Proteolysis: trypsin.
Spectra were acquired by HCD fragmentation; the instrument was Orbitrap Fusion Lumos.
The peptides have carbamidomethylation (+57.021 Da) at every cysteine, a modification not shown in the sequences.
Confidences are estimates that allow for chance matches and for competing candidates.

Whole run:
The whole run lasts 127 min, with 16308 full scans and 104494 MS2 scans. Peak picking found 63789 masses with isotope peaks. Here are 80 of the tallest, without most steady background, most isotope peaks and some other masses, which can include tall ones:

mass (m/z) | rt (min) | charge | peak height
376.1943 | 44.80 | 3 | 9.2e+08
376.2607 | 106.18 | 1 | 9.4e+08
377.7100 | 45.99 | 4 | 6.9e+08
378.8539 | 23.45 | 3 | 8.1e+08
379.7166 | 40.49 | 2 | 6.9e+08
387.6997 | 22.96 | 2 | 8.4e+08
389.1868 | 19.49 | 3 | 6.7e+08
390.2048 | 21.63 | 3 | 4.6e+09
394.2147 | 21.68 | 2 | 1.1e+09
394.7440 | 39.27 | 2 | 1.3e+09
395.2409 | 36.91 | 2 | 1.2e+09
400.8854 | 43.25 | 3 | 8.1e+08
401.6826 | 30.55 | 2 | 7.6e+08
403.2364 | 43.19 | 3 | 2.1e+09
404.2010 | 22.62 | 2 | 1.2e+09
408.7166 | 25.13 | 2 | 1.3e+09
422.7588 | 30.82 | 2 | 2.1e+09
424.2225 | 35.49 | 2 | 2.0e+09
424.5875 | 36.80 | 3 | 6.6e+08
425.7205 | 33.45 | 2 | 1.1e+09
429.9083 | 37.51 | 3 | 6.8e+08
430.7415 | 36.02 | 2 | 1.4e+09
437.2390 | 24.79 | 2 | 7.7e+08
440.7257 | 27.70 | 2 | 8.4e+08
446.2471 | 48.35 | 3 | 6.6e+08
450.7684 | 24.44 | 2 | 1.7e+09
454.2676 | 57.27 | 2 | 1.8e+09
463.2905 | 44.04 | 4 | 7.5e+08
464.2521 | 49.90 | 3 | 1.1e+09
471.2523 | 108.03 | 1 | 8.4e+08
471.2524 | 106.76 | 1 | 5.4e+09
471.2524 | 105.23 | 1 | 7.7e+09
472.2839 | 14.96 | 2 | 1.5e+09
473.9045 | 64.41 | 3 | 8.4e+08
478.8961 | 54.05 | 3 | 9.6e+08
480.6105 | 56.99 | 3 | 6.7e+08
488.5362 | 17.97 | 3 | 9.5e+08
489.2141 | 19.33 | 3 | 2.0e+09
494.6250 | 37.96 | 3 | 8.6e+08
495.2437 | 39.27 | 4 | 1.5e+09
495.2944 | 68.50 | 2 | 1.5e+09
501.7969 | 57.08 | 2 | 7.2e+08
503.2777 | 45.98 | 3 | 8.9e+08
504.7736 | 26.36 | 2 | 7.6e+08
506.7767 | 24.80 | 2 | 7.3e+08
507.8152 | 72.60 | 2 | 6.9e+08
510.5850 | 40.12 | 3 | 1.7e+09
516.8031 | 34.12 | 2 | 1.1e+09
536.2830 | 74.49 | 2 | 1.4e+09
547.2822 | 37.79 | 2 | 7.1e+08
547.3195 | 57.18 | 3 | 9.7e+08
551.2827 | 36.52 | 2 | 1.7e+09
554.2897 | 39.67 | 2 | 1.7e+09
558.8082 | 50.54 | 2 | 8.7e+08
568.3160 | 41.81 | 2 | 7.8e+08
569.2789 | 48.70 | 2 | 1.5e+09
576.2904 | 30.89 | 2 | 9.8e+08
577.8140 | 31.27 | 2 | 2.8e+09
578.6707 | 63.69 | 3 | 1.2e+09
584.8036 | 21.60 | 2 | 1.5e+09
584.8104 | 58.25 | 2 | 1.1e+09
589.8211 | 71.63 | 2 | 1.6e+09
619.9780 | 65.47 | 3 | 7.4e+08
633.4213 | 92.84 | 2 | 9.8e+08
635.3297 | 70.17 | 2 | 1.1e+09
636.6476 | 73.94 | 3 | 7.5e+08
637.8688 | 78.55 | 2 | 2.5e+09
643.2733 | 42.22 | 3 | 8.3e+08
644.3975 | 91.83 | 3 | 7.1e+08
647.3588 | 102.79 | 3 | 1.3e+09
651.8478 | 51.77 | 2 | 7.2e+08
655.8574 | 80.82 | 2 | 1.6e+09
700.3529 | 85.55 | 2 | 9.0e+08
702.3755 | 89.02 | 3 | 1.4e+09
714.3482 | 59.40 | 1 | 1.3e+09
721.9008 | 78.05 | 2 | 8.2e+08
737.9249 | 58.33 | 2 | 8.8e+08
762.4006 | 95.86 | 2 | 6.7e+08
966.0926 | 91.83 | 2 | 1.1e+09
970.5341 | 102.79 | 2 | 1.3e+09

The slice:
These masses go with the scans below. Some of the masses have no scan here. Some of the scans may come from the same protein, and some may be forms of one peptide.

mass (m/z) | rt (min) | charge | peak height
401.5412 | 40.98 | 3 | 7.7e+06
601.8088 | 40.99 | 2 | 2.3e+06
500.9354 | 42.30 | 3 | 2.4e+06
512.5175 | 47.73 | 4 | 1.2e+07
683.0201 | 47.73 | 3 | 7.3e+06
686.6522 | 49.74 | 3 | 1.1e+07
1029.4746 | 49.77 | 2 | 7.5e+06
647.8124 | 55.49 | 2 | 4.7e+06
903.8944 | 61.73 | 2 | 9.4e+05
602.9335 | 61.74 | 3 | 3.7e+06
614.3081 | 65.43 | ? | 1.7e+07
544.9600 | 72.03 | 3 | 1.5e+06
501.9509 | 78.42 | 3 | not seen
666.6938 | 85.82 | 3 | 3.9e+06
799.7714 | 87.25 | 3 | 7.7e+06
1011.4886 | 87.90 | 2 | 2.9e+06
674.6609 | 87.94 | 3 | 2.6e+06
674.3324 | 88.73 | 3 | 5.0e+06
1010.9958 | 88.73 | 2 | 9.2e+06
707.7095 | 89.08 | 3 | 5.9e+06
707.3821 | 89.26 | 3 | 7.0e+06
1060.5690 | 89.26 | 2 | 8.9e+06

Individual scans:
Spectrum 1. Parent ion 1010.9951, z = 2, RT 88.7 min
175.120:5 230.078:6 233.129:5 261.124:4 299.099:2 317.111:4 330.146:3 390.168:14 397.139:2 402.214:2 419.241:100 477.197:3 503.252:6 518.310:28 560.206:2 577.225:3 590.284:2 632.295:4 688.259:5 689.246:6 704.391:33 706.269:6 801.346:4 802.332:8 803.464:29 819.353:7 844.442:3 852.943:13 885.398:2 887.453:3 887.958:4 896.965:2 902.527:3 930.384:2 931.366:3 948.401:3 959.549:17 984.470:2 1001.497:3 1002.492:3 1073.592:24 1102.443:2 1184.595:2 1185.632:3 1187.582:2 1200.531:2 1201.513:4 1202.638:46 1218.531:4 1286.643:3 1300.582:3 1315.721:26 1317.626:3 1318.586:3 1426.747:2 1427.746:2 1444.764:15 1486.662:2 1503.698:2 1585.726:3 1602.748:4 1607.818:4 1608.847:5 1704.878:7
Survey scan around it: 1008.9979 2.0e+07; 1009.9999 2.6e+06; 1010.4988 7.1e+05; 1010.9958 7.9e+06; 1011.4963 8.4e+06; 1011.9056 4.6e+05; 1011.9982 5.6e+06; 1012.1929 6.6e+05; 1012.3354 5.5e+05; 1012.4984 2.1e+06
Fragment assignments: 175.120 -> y1 +R; 419.241 -> y3 +PF; 518.310 -> y4 +V; 704.391 -> y5 +W; 803.464 -> y6 +V; 902.527 -> y7 +V; 959.549 -> y8 +G; 1073.592 -> y9 +N; 1202.638 -> y10 +E; 1315.721 -> y11 +I; 1444.764 -> y12 +E; 1607.818 -> y13 +Y; 1704.878 -> y14 +P; 852.943 -> y14 2+; 230.078 -> b2 +DN; 317.111 -> b3 +S; 577.225 -> b5 +PY; 706.269 -> b6 +E; 819.353 -> b7 +I; 948.401 -> b8 +E; 1218.531 -> b11 +NGV; 1602.748 -> b14 +VWV; 402.214 -> y3-NH3; 1426.747 -> y12-H2O; 1427.746 -> y12-NH3; 887.453 -> y15-H2O 2+; 299.099 -> b3-H2O; 397.139 -> b4-NH3; 560.206 -> b5-NH3; 688.259 -> b6-H2O; 689.246 -> b6-NH3; 801.346 -> b7-H2O; 802.332 -> b7-NH3; 930.384 -> b8-H2O; 931.366 -> b8-NH3; 1102.443 -> b10-NH3; 1200.531 -> b11-H2O; 1201.513 -> b11-NH3; 1300.582 -> b12-NH3; 1486.662 -> b13-NH3; 1585.726 -> b14-NH3; 233.129 -> internal-PY-CO; 261.124 -> internal-PY; 390.168 -> internal-PYE; 477.197 -> internal-SPYE; 503.252 -> internal-PYEI; 632.295 -> internal-PYEIE; 887.958 -> y15-H2O 2+ isotope
Top candidate: DNSPYEIENGVVWVPFR, secure

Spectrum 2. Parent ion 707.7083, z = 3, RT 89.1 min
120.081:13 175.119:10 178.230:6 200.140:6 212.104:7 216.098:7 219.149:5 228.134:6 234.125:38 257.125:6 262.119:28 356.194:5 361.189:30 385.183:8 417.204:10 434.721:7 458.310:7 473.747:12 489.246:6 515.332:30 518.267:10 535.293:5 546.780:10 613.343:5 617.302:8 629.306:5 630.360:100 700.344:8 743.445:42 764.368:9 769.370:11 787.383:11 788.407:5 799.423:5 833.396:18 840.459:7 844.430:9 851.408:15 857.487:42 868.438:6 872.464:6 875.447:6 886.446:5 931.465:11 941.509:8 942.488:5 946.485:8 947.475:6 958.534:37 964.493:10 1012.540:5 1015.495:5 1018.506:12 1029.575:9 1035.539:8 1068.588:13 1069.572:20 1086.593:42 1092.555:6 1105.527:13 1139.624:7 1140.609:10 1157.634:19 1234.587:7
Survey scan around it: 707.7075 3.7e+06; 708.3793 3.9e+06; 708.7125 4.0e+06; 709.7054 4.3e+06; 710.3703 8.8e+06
Fragment assignments: 175.119 -> y1 +R; 458.310 -> y4 +GLL; 515.332 -> y5 +G; 630.360 -> y6 +N[Deamidated]; 743.445 -> y7 +L; 857.487 -> y8 +N; 958.534 -> y9 +T; 1029.575 -> y10 +A; 1086.593 -> y11 +G; 1157.634 -> y12 +A; 262.119 -> b2 +NF; 361.189 -> b3 +V; 489.246 -> b4 +Q; 617.302 -> b5 +Q; 764.368 -> b6 +F; 851.408 -> b7 +S; 964.493 -> b8 +L; 1035.539 -> b9 +A; 1092.555 -> b10 +G; 840.459 -> y8-NH3; 941.509 -> y9-NH3; 1012.540 -> y10-NH3; 1068.588 -> y11-H2O; 1069.572 -> y11-NH3; 535.293 -> y11-NH3 2+; 1139.624 -> y12-H2O; 1140.609 -> y12-NH3; 872.464 -> y17-NH3 2+; 833.396 -> b7-H2O; 946.485 -> b8-H2O; 947.475 -> b8-NH3; 1018.506 -> b9-NH3; 234.125 -> a2; 200.140 -> internal-VQ-CO; 216.098 -> internal-TN; 228.134 -> internal-VQ; 257.125 -> internal-QQ; 356.194 -> internal-VQQ; 120.081 -> imm. F
Top candidate: NFVQQFSLAGATNLN[Deamidated]GGLLR, secure

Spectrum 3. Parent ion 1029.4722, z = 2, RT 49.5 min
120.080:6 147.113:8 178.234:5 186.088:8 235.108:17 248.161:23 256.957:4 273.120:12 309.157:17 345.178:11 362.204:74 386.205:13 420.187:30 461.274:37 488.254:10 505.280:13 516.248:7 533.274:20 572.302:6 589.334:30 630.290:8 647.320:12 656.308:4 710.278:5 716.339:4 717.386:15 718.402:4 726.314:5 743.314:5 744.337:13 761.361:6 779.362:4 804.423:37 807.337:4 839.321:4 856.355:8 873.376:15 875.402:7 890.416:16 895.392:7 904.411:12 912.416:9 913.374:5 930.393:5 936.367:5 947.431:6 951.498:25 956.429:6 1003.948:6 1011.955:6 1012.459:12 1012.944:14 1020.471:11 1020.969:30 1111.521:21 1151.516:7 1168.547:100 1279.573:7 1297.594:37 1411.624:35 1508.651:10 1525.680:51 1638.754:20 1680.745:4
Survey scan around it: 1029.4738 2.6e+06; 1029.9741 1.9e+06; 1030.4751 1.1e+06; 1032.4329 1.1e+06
Fragment assignments: 147.113 -> y1 +K; 248.161 -> y2 +T; 362.204 -> y3 +N; 461.274 -> y4 +V; 589.334 -> y5 +Q; 717.386 -> y6 +Q; 804.423 -> y7 +S; 951.498 -> y8 +F; 1111.521 -> y9 +C; 1168.547 -> y10 +G; 1297.594 -> y11 +E; 1411.624 -> y12 +N; 1525.680 -> y13 +N; 1638.754 -> y14 +L; 912.416 -> y16 2+ +GQ; 235.108 -> b2 +FS; 420.187 -> b4 +GQ; 533.274 -> b5 +L; 647.320 -> b6 +N; 761.361 -> b7 +N; 890.416 -> b8 +E; 947.431 -> b9 +G; 345.178 -> y3-NH3; 572.302 -> y5-NH3; 1151.516 -> y10-NH3; 1279.573 -> y11-H2O; 1508.651 -> y13-NH3; 875.402 -> y15-NH3 2+; 516.248 -> b5-NH3; 630.290 -> b6-NH3; 744.337 -> b7-NH3; 873.376 -> b8-NH3; 930.393 -> b9-NH3; 505.280 -> a5; 1020.471 -> parent-H2O 2+; 1020.969 -> parent-NH3 2+; 186.088 -> internal-GQ; 273.120 -> internal-SGQ; 386.205 -> internal-SGQL; 120.080 -> imm. F
Top candidate: FSGQLNNEGCFSQQVNTK, secure

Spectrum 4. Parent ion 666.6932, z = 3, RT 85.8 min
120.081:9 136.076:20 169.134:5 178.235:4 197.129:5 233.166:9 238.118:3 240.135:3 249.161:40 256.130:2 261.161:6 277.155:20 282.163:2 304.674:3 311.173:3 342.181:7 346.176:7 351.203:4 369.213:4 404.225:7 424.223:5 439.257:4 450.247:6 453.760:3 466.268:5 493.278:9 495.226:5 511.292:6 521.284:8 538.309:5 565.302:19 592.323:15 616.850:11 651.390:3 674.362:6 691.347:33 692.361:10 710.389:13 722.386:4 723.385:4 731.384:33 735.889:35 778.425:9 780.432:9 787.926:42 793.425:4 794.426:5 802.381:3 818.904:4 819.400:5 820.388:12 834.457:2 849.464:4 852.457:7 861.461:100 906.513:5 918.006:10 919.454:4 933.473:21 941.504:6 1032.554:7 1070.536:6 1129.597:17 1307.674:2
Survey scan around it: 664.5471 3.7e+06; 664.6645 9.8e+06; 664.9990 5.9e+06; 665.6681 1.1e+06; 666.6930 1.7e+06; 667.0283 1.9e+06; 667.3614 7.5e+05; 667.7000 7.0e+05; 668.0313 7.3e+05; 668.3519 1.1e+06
Fragment assignments: 450.247 -> y4; 521.284 -> y5 +A; 592.323 -> y6 +A; 778.425 -> y8 +SV; 849.464 -> y9 +A; 616.850 -> y12 2+ +NRL; 674.362 -> y13 2+ +D; 731.384 -> y14 2+ +N; 787.926 -> y15 2+ +L; 861.461 -> y16 2+ +F; 918.006 -> y17 2+ +L; 277.155 -> b2 +YL; 424.223 -> b3 +F; 1307.674 -> b11; 722.386 -> y14-H2O 2+; 852.457 -> y16-H2O 2+; 794.426 -> b15-H2O 2+; 249.161 -> a2; 233.166 -> internal-LF-CO; 261.161 -> internal-LF; 120.081 -> imm. F; 136.076 -> imm. Y
Top candidate: YLFLNDNRLASVAAGAFR, secure

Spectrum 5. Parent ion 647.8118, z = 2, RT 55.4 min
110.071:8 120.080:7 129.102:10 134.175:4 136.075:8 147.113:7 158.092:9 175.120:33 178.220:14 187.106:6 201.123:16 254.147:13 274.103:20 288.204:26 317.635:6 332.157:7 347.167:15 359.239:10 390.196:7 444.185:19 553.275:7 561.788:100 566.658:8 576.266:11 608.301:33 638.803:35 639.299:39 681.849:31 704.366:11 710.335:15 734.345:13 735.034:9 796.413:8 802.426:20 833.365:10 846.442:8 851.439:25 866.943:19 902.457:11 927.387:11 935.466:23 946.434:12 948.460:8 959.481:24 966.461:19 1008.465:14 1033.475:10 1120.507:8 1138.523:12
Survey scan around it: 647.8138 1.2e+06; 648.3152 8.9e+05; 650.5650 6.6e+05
Fragment assignments: 175.120 -> y1 +R; 704.366 -> y6; 851.439 -> y7 +F; 966.461 -> y8 +D; 561.788 -> y9 2+ +R; 444.185 -> b4; 946.434 -> b8; 1033.475 -> b9 +S; 1120.507 -> b10 +S; 158.092 -> y1-NH3; 332.157 -> y3-NH3; 948.460 -> y8-H2O; 553.275 -> y9-NH3 2+; 638.803 -> parent-H2O 2+; 639.299 -> parent-NH3 2+; 201.123 -> internal-LS; 120.080 -> imm. F
Top candidate: GDRDFNQLSSR, secure

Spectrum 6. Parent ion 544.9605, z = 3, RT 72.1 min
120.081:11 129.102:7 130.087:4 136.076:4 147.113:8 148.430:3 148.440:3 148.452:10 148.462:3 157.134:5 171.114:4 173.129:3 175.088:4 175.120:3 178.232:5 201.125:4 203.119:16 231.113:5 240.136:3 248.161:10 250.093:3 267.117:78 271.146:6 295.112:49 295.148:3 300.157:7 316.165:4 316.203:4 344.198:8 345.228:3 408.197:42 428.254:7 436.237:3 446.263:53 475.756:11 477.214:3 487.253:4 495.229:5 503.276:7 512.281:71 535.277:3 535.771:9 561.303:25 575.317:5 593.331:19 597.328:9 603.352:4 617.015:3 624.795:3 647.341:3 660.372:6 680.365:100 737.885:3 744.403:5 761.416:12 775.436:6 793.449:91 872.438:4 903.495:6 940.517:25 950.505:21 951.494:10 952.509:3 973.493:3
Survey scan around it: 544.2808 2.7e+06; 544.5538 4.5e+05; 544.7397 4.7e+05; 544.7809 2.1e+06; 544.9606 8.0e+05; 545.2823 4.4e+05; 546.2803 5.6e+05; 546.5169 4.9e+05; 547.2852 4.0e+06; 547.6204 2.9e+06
Fragment assignments: 175.120 -> y1 +R; 345.228 -> y3 +GL; 561.303 -> y5 +SE; 660.372 -> y6 +V; 761.416 -> y7 +T; 575.317 -> y10 2+ +LFQ; 597.328 -> b5; 744.403 -> b6 +F; 872.438 -> b7 +Q; 973.493 -> b8 +T; 487.253 -> b8 2+; 436.237 -> y8-H2O 2+; 240.136 -> b2-H2O; 120.081 -> imm. F
Top candidate: KEPELFQTVSEGLR, probable
Apparently also in the isolation window: M[Oxidation]FLSFPTTK/2 at m/z 544.28, with 147.113 -> y1; 248.161 -> y2; 295.112 -> b2; 408.197 -> b3; 446.263 -> y4; 495.229 -> b4; 593.331 -> y5; 680.365 -> y6; 793.449 -> y7; 940.517 -> y8

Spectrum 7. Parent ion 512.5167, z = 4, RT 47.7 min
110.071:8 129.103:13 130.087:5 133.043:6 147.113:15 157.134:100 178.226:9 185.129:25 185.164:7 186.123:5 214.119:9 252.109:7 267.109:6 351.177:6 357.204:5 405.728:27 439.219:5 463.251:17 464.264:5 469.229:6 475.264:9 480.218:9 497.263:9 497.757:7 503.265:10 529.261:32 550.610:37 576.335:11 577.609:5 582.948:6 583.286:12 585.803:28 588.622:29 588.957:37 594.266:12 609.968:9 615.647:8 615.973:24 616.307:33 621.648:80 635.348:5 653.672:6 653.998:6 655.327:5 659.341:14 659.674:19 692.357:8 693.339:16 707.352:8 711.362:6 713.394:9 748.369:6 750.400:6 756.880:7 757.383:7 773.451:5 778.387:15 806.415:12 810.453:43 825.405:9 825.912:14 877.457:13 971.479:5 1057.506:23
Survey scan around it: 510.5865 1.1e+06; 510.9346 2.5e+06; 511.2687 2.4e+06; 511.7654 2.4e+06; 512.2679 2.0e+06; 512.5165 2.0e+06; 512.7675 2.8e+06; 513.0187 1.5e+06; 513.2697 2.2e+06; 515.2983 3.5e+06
Fragment assignments: 147.113 -> y1 +K; 463.251 -> y5; 576.335 -> y6 +L; 713.394 -> y7 +H; 357.204 -> y7 2+; 810.453 -> y8 +P; 405.728 -> y8 2+; 1057.506 -> y10 +SC; 529.261 -> y10 2+; 585.803 -> y11 2+ +I; 692.357 -> y13 2+ +NV; 756.880 -> y14 2+ +E; 825.405 -> y15 2+ +H; 550.610 -> y15 3+; 588.622 -> y16 3+ +N; 621.648 -> y17 3+ +V; 659.341 -> y18 3+ +L; 185.129 -> b2 +AL; 778.387 -> b7; 877.457 -> b8 +V; 129.103 -> y1-H2O; 130.087 -> y1-NH3; 748.369 -> y14-NH3 2+; 157.134 -> a2; 186.123 -> internal-VN-CO; 214.119 -> internal-VN; 252.109 -> internal-NH; 267.109 -> internal-HE; 351.177 -> internal-VNH; 464.264 -> internal-LVNH; 480.218 -> internal-VNHE; 110.071 -> imm. H; 133.043 -> imm. C(cam); 588.957 -> y16 3+ isotope; 659.674 -> y18 3+ isotope; 757.383 -> y14 2+ isotope; 825.912 -> y15 2+ isotope
Top candidate: ALVNHENVISCPHLGASTK, secure

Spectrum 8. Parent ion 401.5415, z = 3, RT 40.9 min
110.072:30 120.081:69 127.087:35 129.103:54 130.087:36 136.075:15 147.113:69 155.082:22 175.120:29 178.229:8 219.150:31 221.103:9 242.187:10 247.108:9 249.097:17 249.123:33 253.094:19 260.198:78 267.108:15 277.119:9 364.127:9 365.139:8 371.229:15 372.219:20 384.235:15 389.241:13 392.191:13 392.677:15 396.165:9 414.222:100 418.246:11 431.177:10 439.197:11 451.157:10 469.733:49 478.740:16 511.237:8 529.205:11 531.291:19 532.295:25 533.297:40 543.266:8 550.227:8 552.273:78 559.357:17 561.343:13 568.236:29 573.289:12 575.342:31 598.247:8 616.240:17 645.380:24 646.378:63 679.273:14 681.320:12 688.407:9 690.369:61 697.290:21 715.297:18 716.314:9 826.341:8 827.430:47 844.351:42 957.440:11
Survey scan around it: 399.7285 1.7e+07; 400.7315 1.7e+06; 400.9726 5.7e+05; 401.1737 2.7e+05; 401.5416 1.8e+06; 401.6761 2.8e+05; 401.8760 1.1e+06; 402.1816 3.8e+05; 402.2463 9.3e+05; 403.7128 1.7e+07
Fragment assignments: 147.113 -> y1 +K; 260.198 -> y2 +L; 389.241 -> y3 +E; 575.342 -> y5 +SV; 690.369 -> y6 +D; 827.430 -> y7 +H; 414.222 -> y7 2+; 478.740 -> y8 2+ +E; 552.273 -> y9 2+ +F; 129.103 -> y1-H2O; 130.087 -> y1-NH3; 242.187 -> y2-H2O; 371.229 -> y3-H2O; 469.733 -> y8-H2O 2+; 543.266 -> y9-H2O 2+; 697.290 -> b6-H2O; 219.150 -> a2; 249.097 -> internal-EH-H2O; 249.123 -> internal-FE-CO; 253.094 -> internal-HD; 267.108 -> internal-EH; 277.119 -> internal-FE; 431.177 -> internal-DSVE; 439.197 -> internal-HDSV; 529.205 -> internal-FEHD; 110.072 -> imm. H; 120.081 -> imm. F
Top candidate: VFEHDSVELK, secure

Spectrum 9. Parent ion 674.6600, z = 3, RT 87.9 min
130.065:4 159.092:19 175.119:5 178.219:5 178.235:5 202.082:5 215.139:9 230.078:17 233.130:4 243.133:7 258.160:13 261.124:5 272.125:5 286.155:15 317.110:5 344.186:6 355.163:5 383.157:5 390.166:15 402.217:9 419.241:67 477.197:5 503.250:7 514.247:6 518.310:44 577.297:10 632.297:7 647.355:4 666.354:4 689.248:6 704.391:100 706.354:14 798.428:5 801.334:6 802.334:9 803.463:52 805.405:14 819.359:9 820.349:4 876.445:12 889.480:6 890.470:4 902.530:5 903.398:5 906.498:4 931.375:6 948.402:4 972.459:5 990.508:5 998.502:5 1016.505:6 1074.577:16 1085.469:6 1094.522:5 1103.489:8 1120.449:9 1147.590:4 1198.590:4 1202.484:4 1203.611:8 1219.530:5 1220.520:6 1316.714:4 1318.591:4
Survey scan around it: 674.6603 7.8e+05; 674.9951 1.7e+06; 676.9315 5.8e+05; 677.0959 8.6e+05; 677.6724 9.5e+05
Against scan 1, this peptide measures about 0.98 Da heavier. Shared peaks include that scan's b7, b8, y1, y3, y4, y5, y6 and y7. Moved by the same mass: scan 1's b11 to 1219.530, y9 to 1074.577, y10 to 1203.611, y11 to 1316.714.
Fragment assignments: 175.119 -> y1 +R; 419.241 -> y3 +PF; 518.310 -> y4 +V; 704.391 -> y5 +W; 803.463 -> y6 +V; 902.530 -> y7 +V; 1074.577 -> y9 +N[Deamidated]G; 1203.611 -> y10 +E; 1316.714 -> y11 +I; 230.078 -> b2 +DN; 317.110 -> b3 +S; 819.359 -> b7; 948.402 -> b8 +E; 1120.449 -> b10 +N[Deamidated]G; 1219.530 -> b11 +V; 1318.591 -> b12 +V; 402.217 -> y3-NH3; 344.186 -> y5-NH3 2+; 689.248 -> b6-NH3; 801.334 -> b7-H2O; 802.334 -> b7-NH3; 931.375 -> b8-NH3; 1202.484 -> b11-NH3; 202.082 -> a2; 215.139 -> internal-EI-CO; 233.130 -> internal-PY-CO; 243.133 -> internal-EI; 258.160 -> internal-VW-CO; 261.124 -> internal-PY; 272.125 -> internal-N[Deamidated]GV; 286.155 -> internal-VW; 390.166 -> internal-PYE; 477.197 -> internal-SPYE; 503.250 -> internal-PYEI; 632.297 -> internal-PYEIE; 159.092 -> imm. W
Top candidate: DNSPYEIEN[Deamidated]GVVWVPFR, secure

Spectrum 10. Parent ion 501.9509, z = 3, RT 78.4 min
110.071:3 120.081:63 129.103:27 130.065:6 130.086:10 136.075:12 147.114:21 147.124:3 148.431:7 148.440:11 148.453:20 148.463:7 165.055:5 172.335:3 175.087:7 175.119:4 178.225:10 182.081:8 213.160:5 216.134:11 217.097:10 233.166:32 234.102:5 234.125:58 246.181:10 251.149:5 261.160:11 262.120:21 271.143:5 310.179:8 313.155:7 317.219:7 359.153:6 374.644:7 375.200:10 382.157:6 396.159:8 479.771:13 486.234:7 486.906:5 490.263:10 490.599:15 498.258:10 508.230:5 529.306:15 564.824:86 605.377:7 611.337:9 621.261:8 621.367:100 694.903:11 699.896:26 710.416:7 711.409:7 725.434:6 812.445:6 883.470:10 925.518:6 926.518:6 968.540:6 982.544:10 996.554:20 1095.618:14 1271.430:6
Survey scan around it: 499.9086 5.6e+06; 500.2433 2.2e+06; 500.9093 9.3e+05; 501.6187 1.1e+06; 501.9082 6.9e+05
Fragment assignments: 147.114 -> y1 +K; 246.181 -> y2 +V; 317.219 -> y3 +A; 479.771 -> y9 2+; 529.306 -> y10 2+ +V; 564.824 -> y11 2+ +A; 621.367 -> y12 2+ +L; 694.903 -> y13 2+ +F; 262.120 -> b2 +NF; 375.200 -> b3 +L; 129.103 -> y1-H2O; 130.086 -> y1-NH3; 968.540 -> b9-H2O; 234.125 -> a2; 213.160 -> internal-VL; 233.166 -> internal-FL-CO; 261.160 -> internal-FL; 120.081 -> imm. F
Top candidate: NFLAVLRGDAEAVK with an M+1 precursor, secure

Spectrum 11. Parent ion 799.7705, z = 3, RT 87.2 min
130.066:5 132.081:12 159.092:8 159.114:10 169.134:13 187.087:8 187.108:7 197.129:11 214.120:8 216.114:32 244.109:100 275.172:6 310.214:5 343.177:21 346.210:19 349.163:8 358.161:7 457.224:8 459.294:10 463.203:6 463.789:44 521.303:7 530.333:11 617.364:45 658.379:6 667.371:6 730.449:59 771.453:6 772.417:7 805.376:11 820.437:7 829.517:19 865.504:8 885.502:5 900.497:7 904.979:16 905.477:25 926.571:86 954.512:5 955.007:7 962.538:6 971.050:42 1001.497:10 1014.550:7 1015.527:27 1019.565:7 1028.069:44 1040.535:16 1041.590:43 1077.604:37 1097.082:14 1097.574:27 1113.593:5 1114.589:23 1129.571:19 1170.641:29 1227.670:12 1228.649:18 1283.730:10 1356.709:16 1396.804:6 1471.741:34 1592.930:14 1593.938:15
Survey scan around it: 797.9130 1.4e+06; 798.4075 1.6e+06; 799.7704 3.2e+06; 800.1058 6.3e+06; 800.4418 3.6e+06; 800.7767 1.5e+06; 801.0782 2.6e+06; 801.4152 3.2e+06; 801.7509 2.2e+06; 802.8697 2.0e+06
Fragment assignments: 275.172 -> y2 +QK; 346.210 -> y3 +A; 459.294 -> y4 +I; 530.333 -> y5 +A; 617.364 -> y6 +S; 730.449 -> y7 +L; 829.517 -> y8 +V; 926.571 -> y9 +P; 463.789 -> y9 2+; 1041.590 -> y10 +D; 521.303 -> y10 2+; 1170.641 -> y11 +E; 1283.730 -> y12 +L; 1396.804 -> y13 +L; 1592.930 -> y15 +PV; 865.504 -> y16 2+ +H; 971.050 -> y18 2+ +PN; 1028.069 -> y19 2+ +N; 1077.604 -> y20 2+ +V; 244.109 -> b2 +GW; 343.177 -> b3 +V; 457.224 -> b4 +N; 805.376 -> b7 +PNH; 1001.497 -> b9 +PV; 1114.589 -> b10 +L; 1227.670 -> b11 +L; 1356.709 -> b12 +E; 1471.741 -> b13 +D; 962.538 -> y18-NH3 2+; 1019.565 -> y19-NH3 2+; 216.114 -> a2; 169.134 -> internal-PV-CO; 197.129 -> internal-PV; 214.120 -> internal-VN; 310.214 -> internal-PVL; 349.163 -> internal-PNH; 358.161 -> internal-LED; 463.203 -> internal-NPNH; 667.371 -> internal-PVLLED; 159.092 -> imm. W; 1593.938 -> y15 isotope
Top candidate: GWVNPNHPVLLEDPVLSAIAQK, secure

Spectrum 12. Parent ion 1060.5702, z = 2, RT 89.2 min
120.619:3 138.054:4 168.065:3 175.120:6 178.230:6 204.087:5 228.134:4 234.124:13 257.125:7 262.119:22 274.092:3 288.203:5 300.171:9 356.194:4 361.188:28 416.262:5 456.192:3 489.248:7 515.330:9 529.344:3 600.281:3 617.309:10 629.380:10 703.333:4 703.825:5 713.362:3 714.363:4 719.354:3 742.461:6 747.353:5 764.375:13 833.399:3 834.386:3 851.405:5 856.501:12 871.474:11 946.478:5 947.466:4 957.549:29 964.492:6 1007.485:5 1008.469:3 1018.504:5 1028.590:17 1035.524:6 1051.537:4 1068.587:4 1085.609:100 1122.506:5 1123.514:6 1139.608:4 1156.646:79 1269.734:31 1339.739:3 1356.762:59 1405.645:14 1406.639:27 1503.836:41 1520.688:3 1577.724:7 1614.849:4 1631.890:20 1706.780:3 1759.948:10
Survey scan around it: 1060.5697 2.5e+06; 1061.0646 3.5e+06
Against scan 2, the neutral mass is about 0.98 Da lighter. The peaks in common include that scan's b4, b5, b6, b7, b8, b9, y1 and y5. Shifted by that mass: that scan's y6 to 629.380, y7 to 742.461, y8 to 856.501, y9 to 957.549, y10 to 1028.590.
Fragment assignments: 175.120 -> y1 +R; 288.203 -> y2 +L; 515.330 -> y5 +GGL; 629.380 -> y6 +N; 742.461 -> y7 +L; 856.501 -> y8 +N; 957.549 -> y9 +T; 1028.590 -> y10 +A; 1085.609 -> y11 +G; 1156.646 -> y12 +A; 1269.734 -> y13 +L; 1356.762 -> y14 +S; 1503.836 -> y15 +F; 1631.890 -> y16 +Q; 1759.948 -> y17 +Q; 262.119 -> b2 +NF; 361.188 -> b3 +V; 489.248 -> b4 +Q; 617.309 -> b5 +Q; 764.375 -> b6 +F; 851.405 -> b7 +S; 964.492 -> b8 +L; 1035.524 -> b9 +A; 1068.587 -> y11-NH3; 1139.608 -> y12-NH3; 1339.739 -> y14-NH3; 1614.849 -> y16-NH3; 871.474 -> y17-H2O 2+; 600.281 -> b5-NH3; 747.353 -> b6-NH3; 833.399 -> b7-H2O; 834.386 -> b7-NH3; 946.478 -> b8-H2O; 947.466 -> b8-NH3; 1018.504 -> b9-NH3; 234.124 -> a2; 228.134 -> internal-VQ; 257.125 -> internal-QQ; 356.194 -> internal-VQQ
Top candidate: NFVQQFSLAGATNLNGGLLR, secure
Apparently also in the isolation window: LWLEGNPWDCSCALGALR/2 at m/z 1059.50, with 300.171 -> b2; 416.262 -> y4; 529.344 -> y5; 713.362 -> b6; 1007.485 -> y9; 1122.506 -> y10; 1405.645 -> y12

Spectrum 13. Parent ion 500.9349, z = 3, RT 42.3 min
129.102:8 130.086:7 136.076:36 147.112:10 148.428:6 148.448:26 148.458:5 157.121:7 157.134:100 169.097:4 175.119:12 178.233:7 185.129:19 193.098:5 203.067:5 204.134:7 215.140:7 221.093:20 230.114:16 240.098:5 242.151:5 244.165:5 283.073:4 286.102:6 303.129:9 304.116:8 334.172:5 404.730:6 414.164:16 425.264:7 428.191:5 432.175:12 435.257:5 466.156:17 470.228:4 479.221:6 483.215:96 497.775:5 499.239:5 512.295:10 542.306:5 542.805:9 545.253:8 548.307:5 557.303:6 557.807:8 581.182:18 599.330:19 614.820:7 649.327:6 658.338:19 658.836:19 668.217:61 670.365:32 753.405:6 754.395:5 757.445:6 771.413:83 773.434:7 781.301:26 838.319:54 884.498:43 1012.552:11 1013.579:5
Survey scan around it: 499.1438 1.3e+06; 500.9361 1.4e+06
Fragment assignments: 175.119 -> y1 +R; 425.264 -> y3 +HL; 512.295 -> y4 +S; 599.330 -> y5 +S; 670.365 -> y6 +A; 771.413 -> y7 +T; 884.498 -> y8 +I; 1012.552 -> y9 +Q; 557.303 -> y10 2+ +T; 614.820 -> y11 2+ +D; 658.338 -> y12 2+ +S; 185.129 -> b2 +AI; 753.405 -> y7-H2O; 497.775 -> y9-H2O 2+; 649.327 -> y12-H2O 2+; 470.228 -> b5-H2O; 157.134 -> a2; 244.165 -> a3; 286.102 -> internal-SDT-H2O; 304.116 -> internal-SDT; 432.175 -> internal-SDTQ; 557.807 -> y10 2+ isotope; 658.836 -> y12 2+ isotope
Top candidate: AISDTQITASSHLR with an M+1 precursor, secure

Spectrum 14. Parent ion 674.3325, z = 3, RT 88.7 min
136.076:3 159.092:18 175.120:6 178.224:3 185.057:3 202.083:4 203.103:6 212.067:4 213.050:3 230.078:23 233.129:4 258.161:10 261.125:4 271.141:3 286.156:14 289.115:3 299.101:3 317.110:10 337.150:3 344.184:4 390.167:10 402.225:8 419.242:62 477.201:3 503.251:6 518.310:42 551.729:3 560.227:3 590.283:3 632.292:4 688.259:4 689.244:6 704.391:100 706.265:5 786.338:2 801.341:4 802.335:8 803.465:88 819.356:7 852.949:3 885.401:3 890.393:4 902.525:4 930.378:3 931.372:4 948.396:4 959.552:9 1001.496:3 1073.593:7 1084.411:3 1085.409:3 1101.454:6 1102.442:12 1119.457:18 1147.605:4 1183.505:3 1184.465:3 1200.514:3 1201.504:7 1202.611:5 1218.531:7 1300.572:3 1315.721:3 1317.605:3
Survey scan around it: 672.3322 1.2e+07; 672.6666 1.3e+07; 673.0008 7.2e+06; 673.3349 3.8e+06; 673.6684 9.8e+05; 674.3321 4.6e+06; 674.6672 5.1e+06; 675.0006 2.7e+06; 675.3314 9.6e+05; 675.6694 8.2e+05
Same neutral mass as scan 1, at another charge and at about the same time. Recurring here: that scan's y4, y5, y6, y7, y8, y9, y11 and y14 2+.
Fragment assignments: 175.120 -> y1 +R; 419.242 -> y3 +PF; 518.310 -> y4 +V; 704.391 -> y5 +W; 803.465 -> y6 +V; 902.525 -> y7 +V; 959.552 -> y8 +G; 1073.593 -> y9 +N; 1315.721 -> y11 +IE; 852.949 -> y14 2+ +PYE; 230.078 -> b2 +DN; 317.110 -> b3 +S; 706.265 -> b6 +PYE; 819.356 -> b7 +I; 948.396 -> b8 +E; 1119.457 -> b10 +NG; 1218.531 -> b11 +V; 1317.605 -> b12 +V; 344.184 -> y5-NH3 2+; 212.067 -> b2-H2O; 213.050 -> b2-NH3; 299.101 -> b3-H2O; 688.259 -> b6-H2O; 689.244 -> b6-NH3; 801.341 -> b7-H2O; 802.335 -> b7-NH3; 930.378 -> b8-H2O; 931.372 -> b8-NH3; 1101.454 -> b10-H2O; 1102.442 -> b10-NH3; 1200.514 -> b11-H2O; 1201.504 -> b11-NH3; 1300.572 -> b12-NH3; 202.083 -> a2; 289.115 -> a3; 233.129 -> internal-PY-CO; 258.161 -> internal-VW-CO; 261.125 -> internal-PY; 271.141 -> internal-NGV; 286.156 -> internal-VW; 390.167 -> internal-PYE; 477.201 -> internal-SPYE; 503.251 -> internal-PYEI; 632.292 -> internal-PYEIE; 136.076 -> imm. Y; 159.092 -> imm. W
Top candidate: DNSPYEIENGVVWVPFR, secure

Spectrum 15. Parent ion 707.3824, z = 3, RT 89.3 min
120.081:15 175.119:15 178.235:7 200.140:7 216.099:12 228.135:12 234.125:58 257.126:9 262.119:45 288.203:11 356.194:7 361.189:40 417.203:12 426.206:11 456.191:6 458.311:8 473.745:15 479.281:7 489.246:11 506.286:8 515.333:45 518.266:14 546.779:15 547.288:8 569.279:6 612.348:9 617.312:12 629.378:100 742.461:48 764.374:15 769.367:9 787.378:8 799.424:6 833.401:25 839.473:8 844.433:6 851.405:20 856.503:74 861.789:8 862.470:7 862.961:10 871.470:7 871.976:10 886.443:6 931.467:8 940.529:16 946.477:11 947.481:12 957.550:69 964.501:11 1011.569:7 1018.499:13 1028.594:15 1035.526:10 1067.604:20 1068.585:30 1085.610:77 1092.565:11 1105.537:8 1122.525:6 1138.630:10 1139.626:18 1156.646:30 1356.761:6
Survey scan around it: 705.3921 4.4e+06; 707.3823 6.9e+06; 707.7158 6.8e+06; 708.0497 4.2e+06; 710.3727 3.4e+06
Same neutral mass as scan 12, in a different charge state and at about the same time. Shared peaks include scan 12's y6, y7, y8, y9, y10, y11, y12 and y14.
Fragment assignments: 175.119 -> y1 +R; 288.203 -> y2 +L; 458.311 -> y4 +GL; 515.333 -> y5 +G; 629.378 -> y6 +N; 742.461 -> y7 +L; 856.503 -> y8 +N; 957.550 -> y9 +T; 479.281 -> y9 2+; 1028.594 -> y10 +A; 1085.610 -> y11 +G; 1156.646 -> y12 +A; 1356.761 -> y14 +SL; 262.119 -> b2 +NF; 361.189 -> b3 +V; 489.246 -> b4 +Q; 617.312 -> b5 +Q; 764.374 -> b6 +F; 851.405 -> b7 +S; 964.501 -> b8 +L; 1035.526 -> b9 +A; 1092.565 -> b10 +G; 612.348 -> y6-NH3; 839.473 -> y8-NH3; 940.529 -> y9-NH3; 1011.569 -> y10-NH3; 506.286 -> y10-NH3 2+; 1067.604 -> y11-H2O; 1068.585 -> y11-NH3; 1138.630 -> y12-H2O; 1139.626 -> y12-NH3; 871.470 -> y17-H2O 2+; 871.976 -> y17-NH3 2+; 833.401 -> b7-H2O; 946.477 -> b8-H2O; 947.481 -> b8-NH3; 1018.499 -> b9-NH3; 234.125 -> a2; 200.140 -> internal-VQ-CO; 216.099 -> internal-TN; 228.135 -> internal-VQ; 257.126 -> internal-QQ; 356.194 -> internal-VQQ; 120.081 -> imm. F
Top candidate: NFVQQFSLAGATNLNGGLLR, secure
Apparently also in the isolation window: HTFSGVASVESSSGEAFHVGK/3 at m/z 707.34, with 787.378 -> b8; 844.433 -> y8; 886.443 -> b9; 931.467 -> y9; 1105.537 -> y11

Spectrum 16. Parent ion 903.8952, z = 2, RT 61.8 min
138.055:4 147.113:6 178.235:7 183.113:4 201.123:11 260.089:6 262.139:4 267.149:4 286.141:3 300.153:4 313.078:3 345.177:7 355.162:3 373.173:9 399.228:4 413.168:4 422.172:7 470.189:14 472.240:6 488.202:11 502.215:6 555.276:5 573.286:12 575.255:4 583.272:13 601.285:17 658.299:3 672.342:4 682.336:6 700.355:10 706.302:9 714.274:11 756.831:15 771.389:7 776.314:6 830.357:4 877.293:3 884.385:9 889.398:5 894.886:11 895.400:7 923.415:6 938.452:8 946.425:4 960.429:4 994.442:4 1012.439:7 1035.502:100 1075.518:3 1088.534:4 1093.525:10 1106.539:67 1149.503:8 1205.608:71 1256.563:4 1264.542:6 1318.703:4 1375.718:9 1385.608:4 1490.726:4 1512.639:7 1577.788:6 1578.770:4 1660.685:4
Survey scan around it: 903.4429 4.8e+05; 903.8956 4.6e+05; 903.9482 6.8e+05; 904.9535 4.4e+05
Fragment assignments: 147.113 -> y1 +K; 262.139 -> y2 +D; 422.172 -> y3 +C; 714.274 -> y5 +YE; 884.385 -> y7 +AV; 1012.439 -> y8 +Q; 1149.503 -> y9 +H; 575.255 -> y9 2+; 1264.542 -> y10 +D; 706.302 -> y11 2+ +F; 1512.639 -> y12 +T; 756.831 -> y12 2+; 830.357 -> y13 2+ +F; 658.299 -> b5; 923.415 -> b7 +HQ; 994.442 -> b8 +A; 1093.525 -> b9 +V; 1256.563 -> b10 +Y; 1385.608 -> b11 +E; 1660.685 -> b13 +CD; 1075.518 -> b9-H2O; 267.149 -> a2; 894.886 -> parent-H2O 2+
Top candidate: FFTFDHQAVYECDK, secure

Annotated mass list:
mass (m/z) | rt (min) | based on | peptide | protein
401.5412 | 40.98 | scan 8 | VFEHDSVELK | -
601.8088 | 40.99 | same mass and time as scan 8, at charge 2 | VFEHDSVELK | -
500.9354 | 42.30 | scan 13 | AISDTQITASSHLR with an M+1 precursor | -
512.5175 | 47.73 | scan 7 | ALVNHENVISCPHLGASTK | -
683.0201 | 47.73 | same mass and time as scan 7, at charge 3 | ALVNHENVISCPHLGASTK | -
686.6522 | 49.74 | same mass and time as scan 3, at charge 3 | FSGQLNNEGCFSQQVNTK | -
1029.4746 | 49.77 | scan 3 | FSGQLNNEGCFSQQVNTK | -
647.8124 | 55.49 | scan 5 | GDRDFNQLSSR | -
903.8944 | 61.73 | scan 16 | FFTFDHQAVYECDK | -
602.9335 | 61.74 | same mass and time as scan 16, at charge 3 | FFTFDHQAVYECDK | -
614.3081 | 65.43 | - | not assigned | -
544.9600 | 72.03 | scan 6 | KEPELFQTVSEGLR | -
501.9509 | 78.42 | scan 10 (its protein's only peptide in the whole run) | NFLAVLRGDAEAVK with an M+1 precursor | Lgmn (rests on one peptide)
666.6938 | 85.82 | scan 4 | YLFLNDNRLASVAAGAFR | -
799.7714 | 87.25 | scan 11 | GWVNPNHPVLLEDPVLSAIAQK | -
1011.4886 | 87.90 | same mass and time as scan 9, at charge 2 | DNSPYEIEN[Deamidated]GVVWVPFR | -
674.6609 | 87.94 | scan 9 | DNSPYEIEN[Deamidated]GVVWVPFR | -
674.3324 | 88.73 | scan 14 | DNSPYEIENGVVWVPFR | -
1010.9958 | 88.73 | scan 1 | DNSPYEIENGVVWVPFR | -
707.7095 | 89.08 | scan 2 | NFVQQFSLAGATNLN[Deamidated]GGLLR | -
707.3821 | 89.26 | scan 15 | NFVQQFSLAGATNLNGGLLR | -
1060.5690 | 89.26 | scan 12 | NFVQQFSLAGATNLNGGLLR | -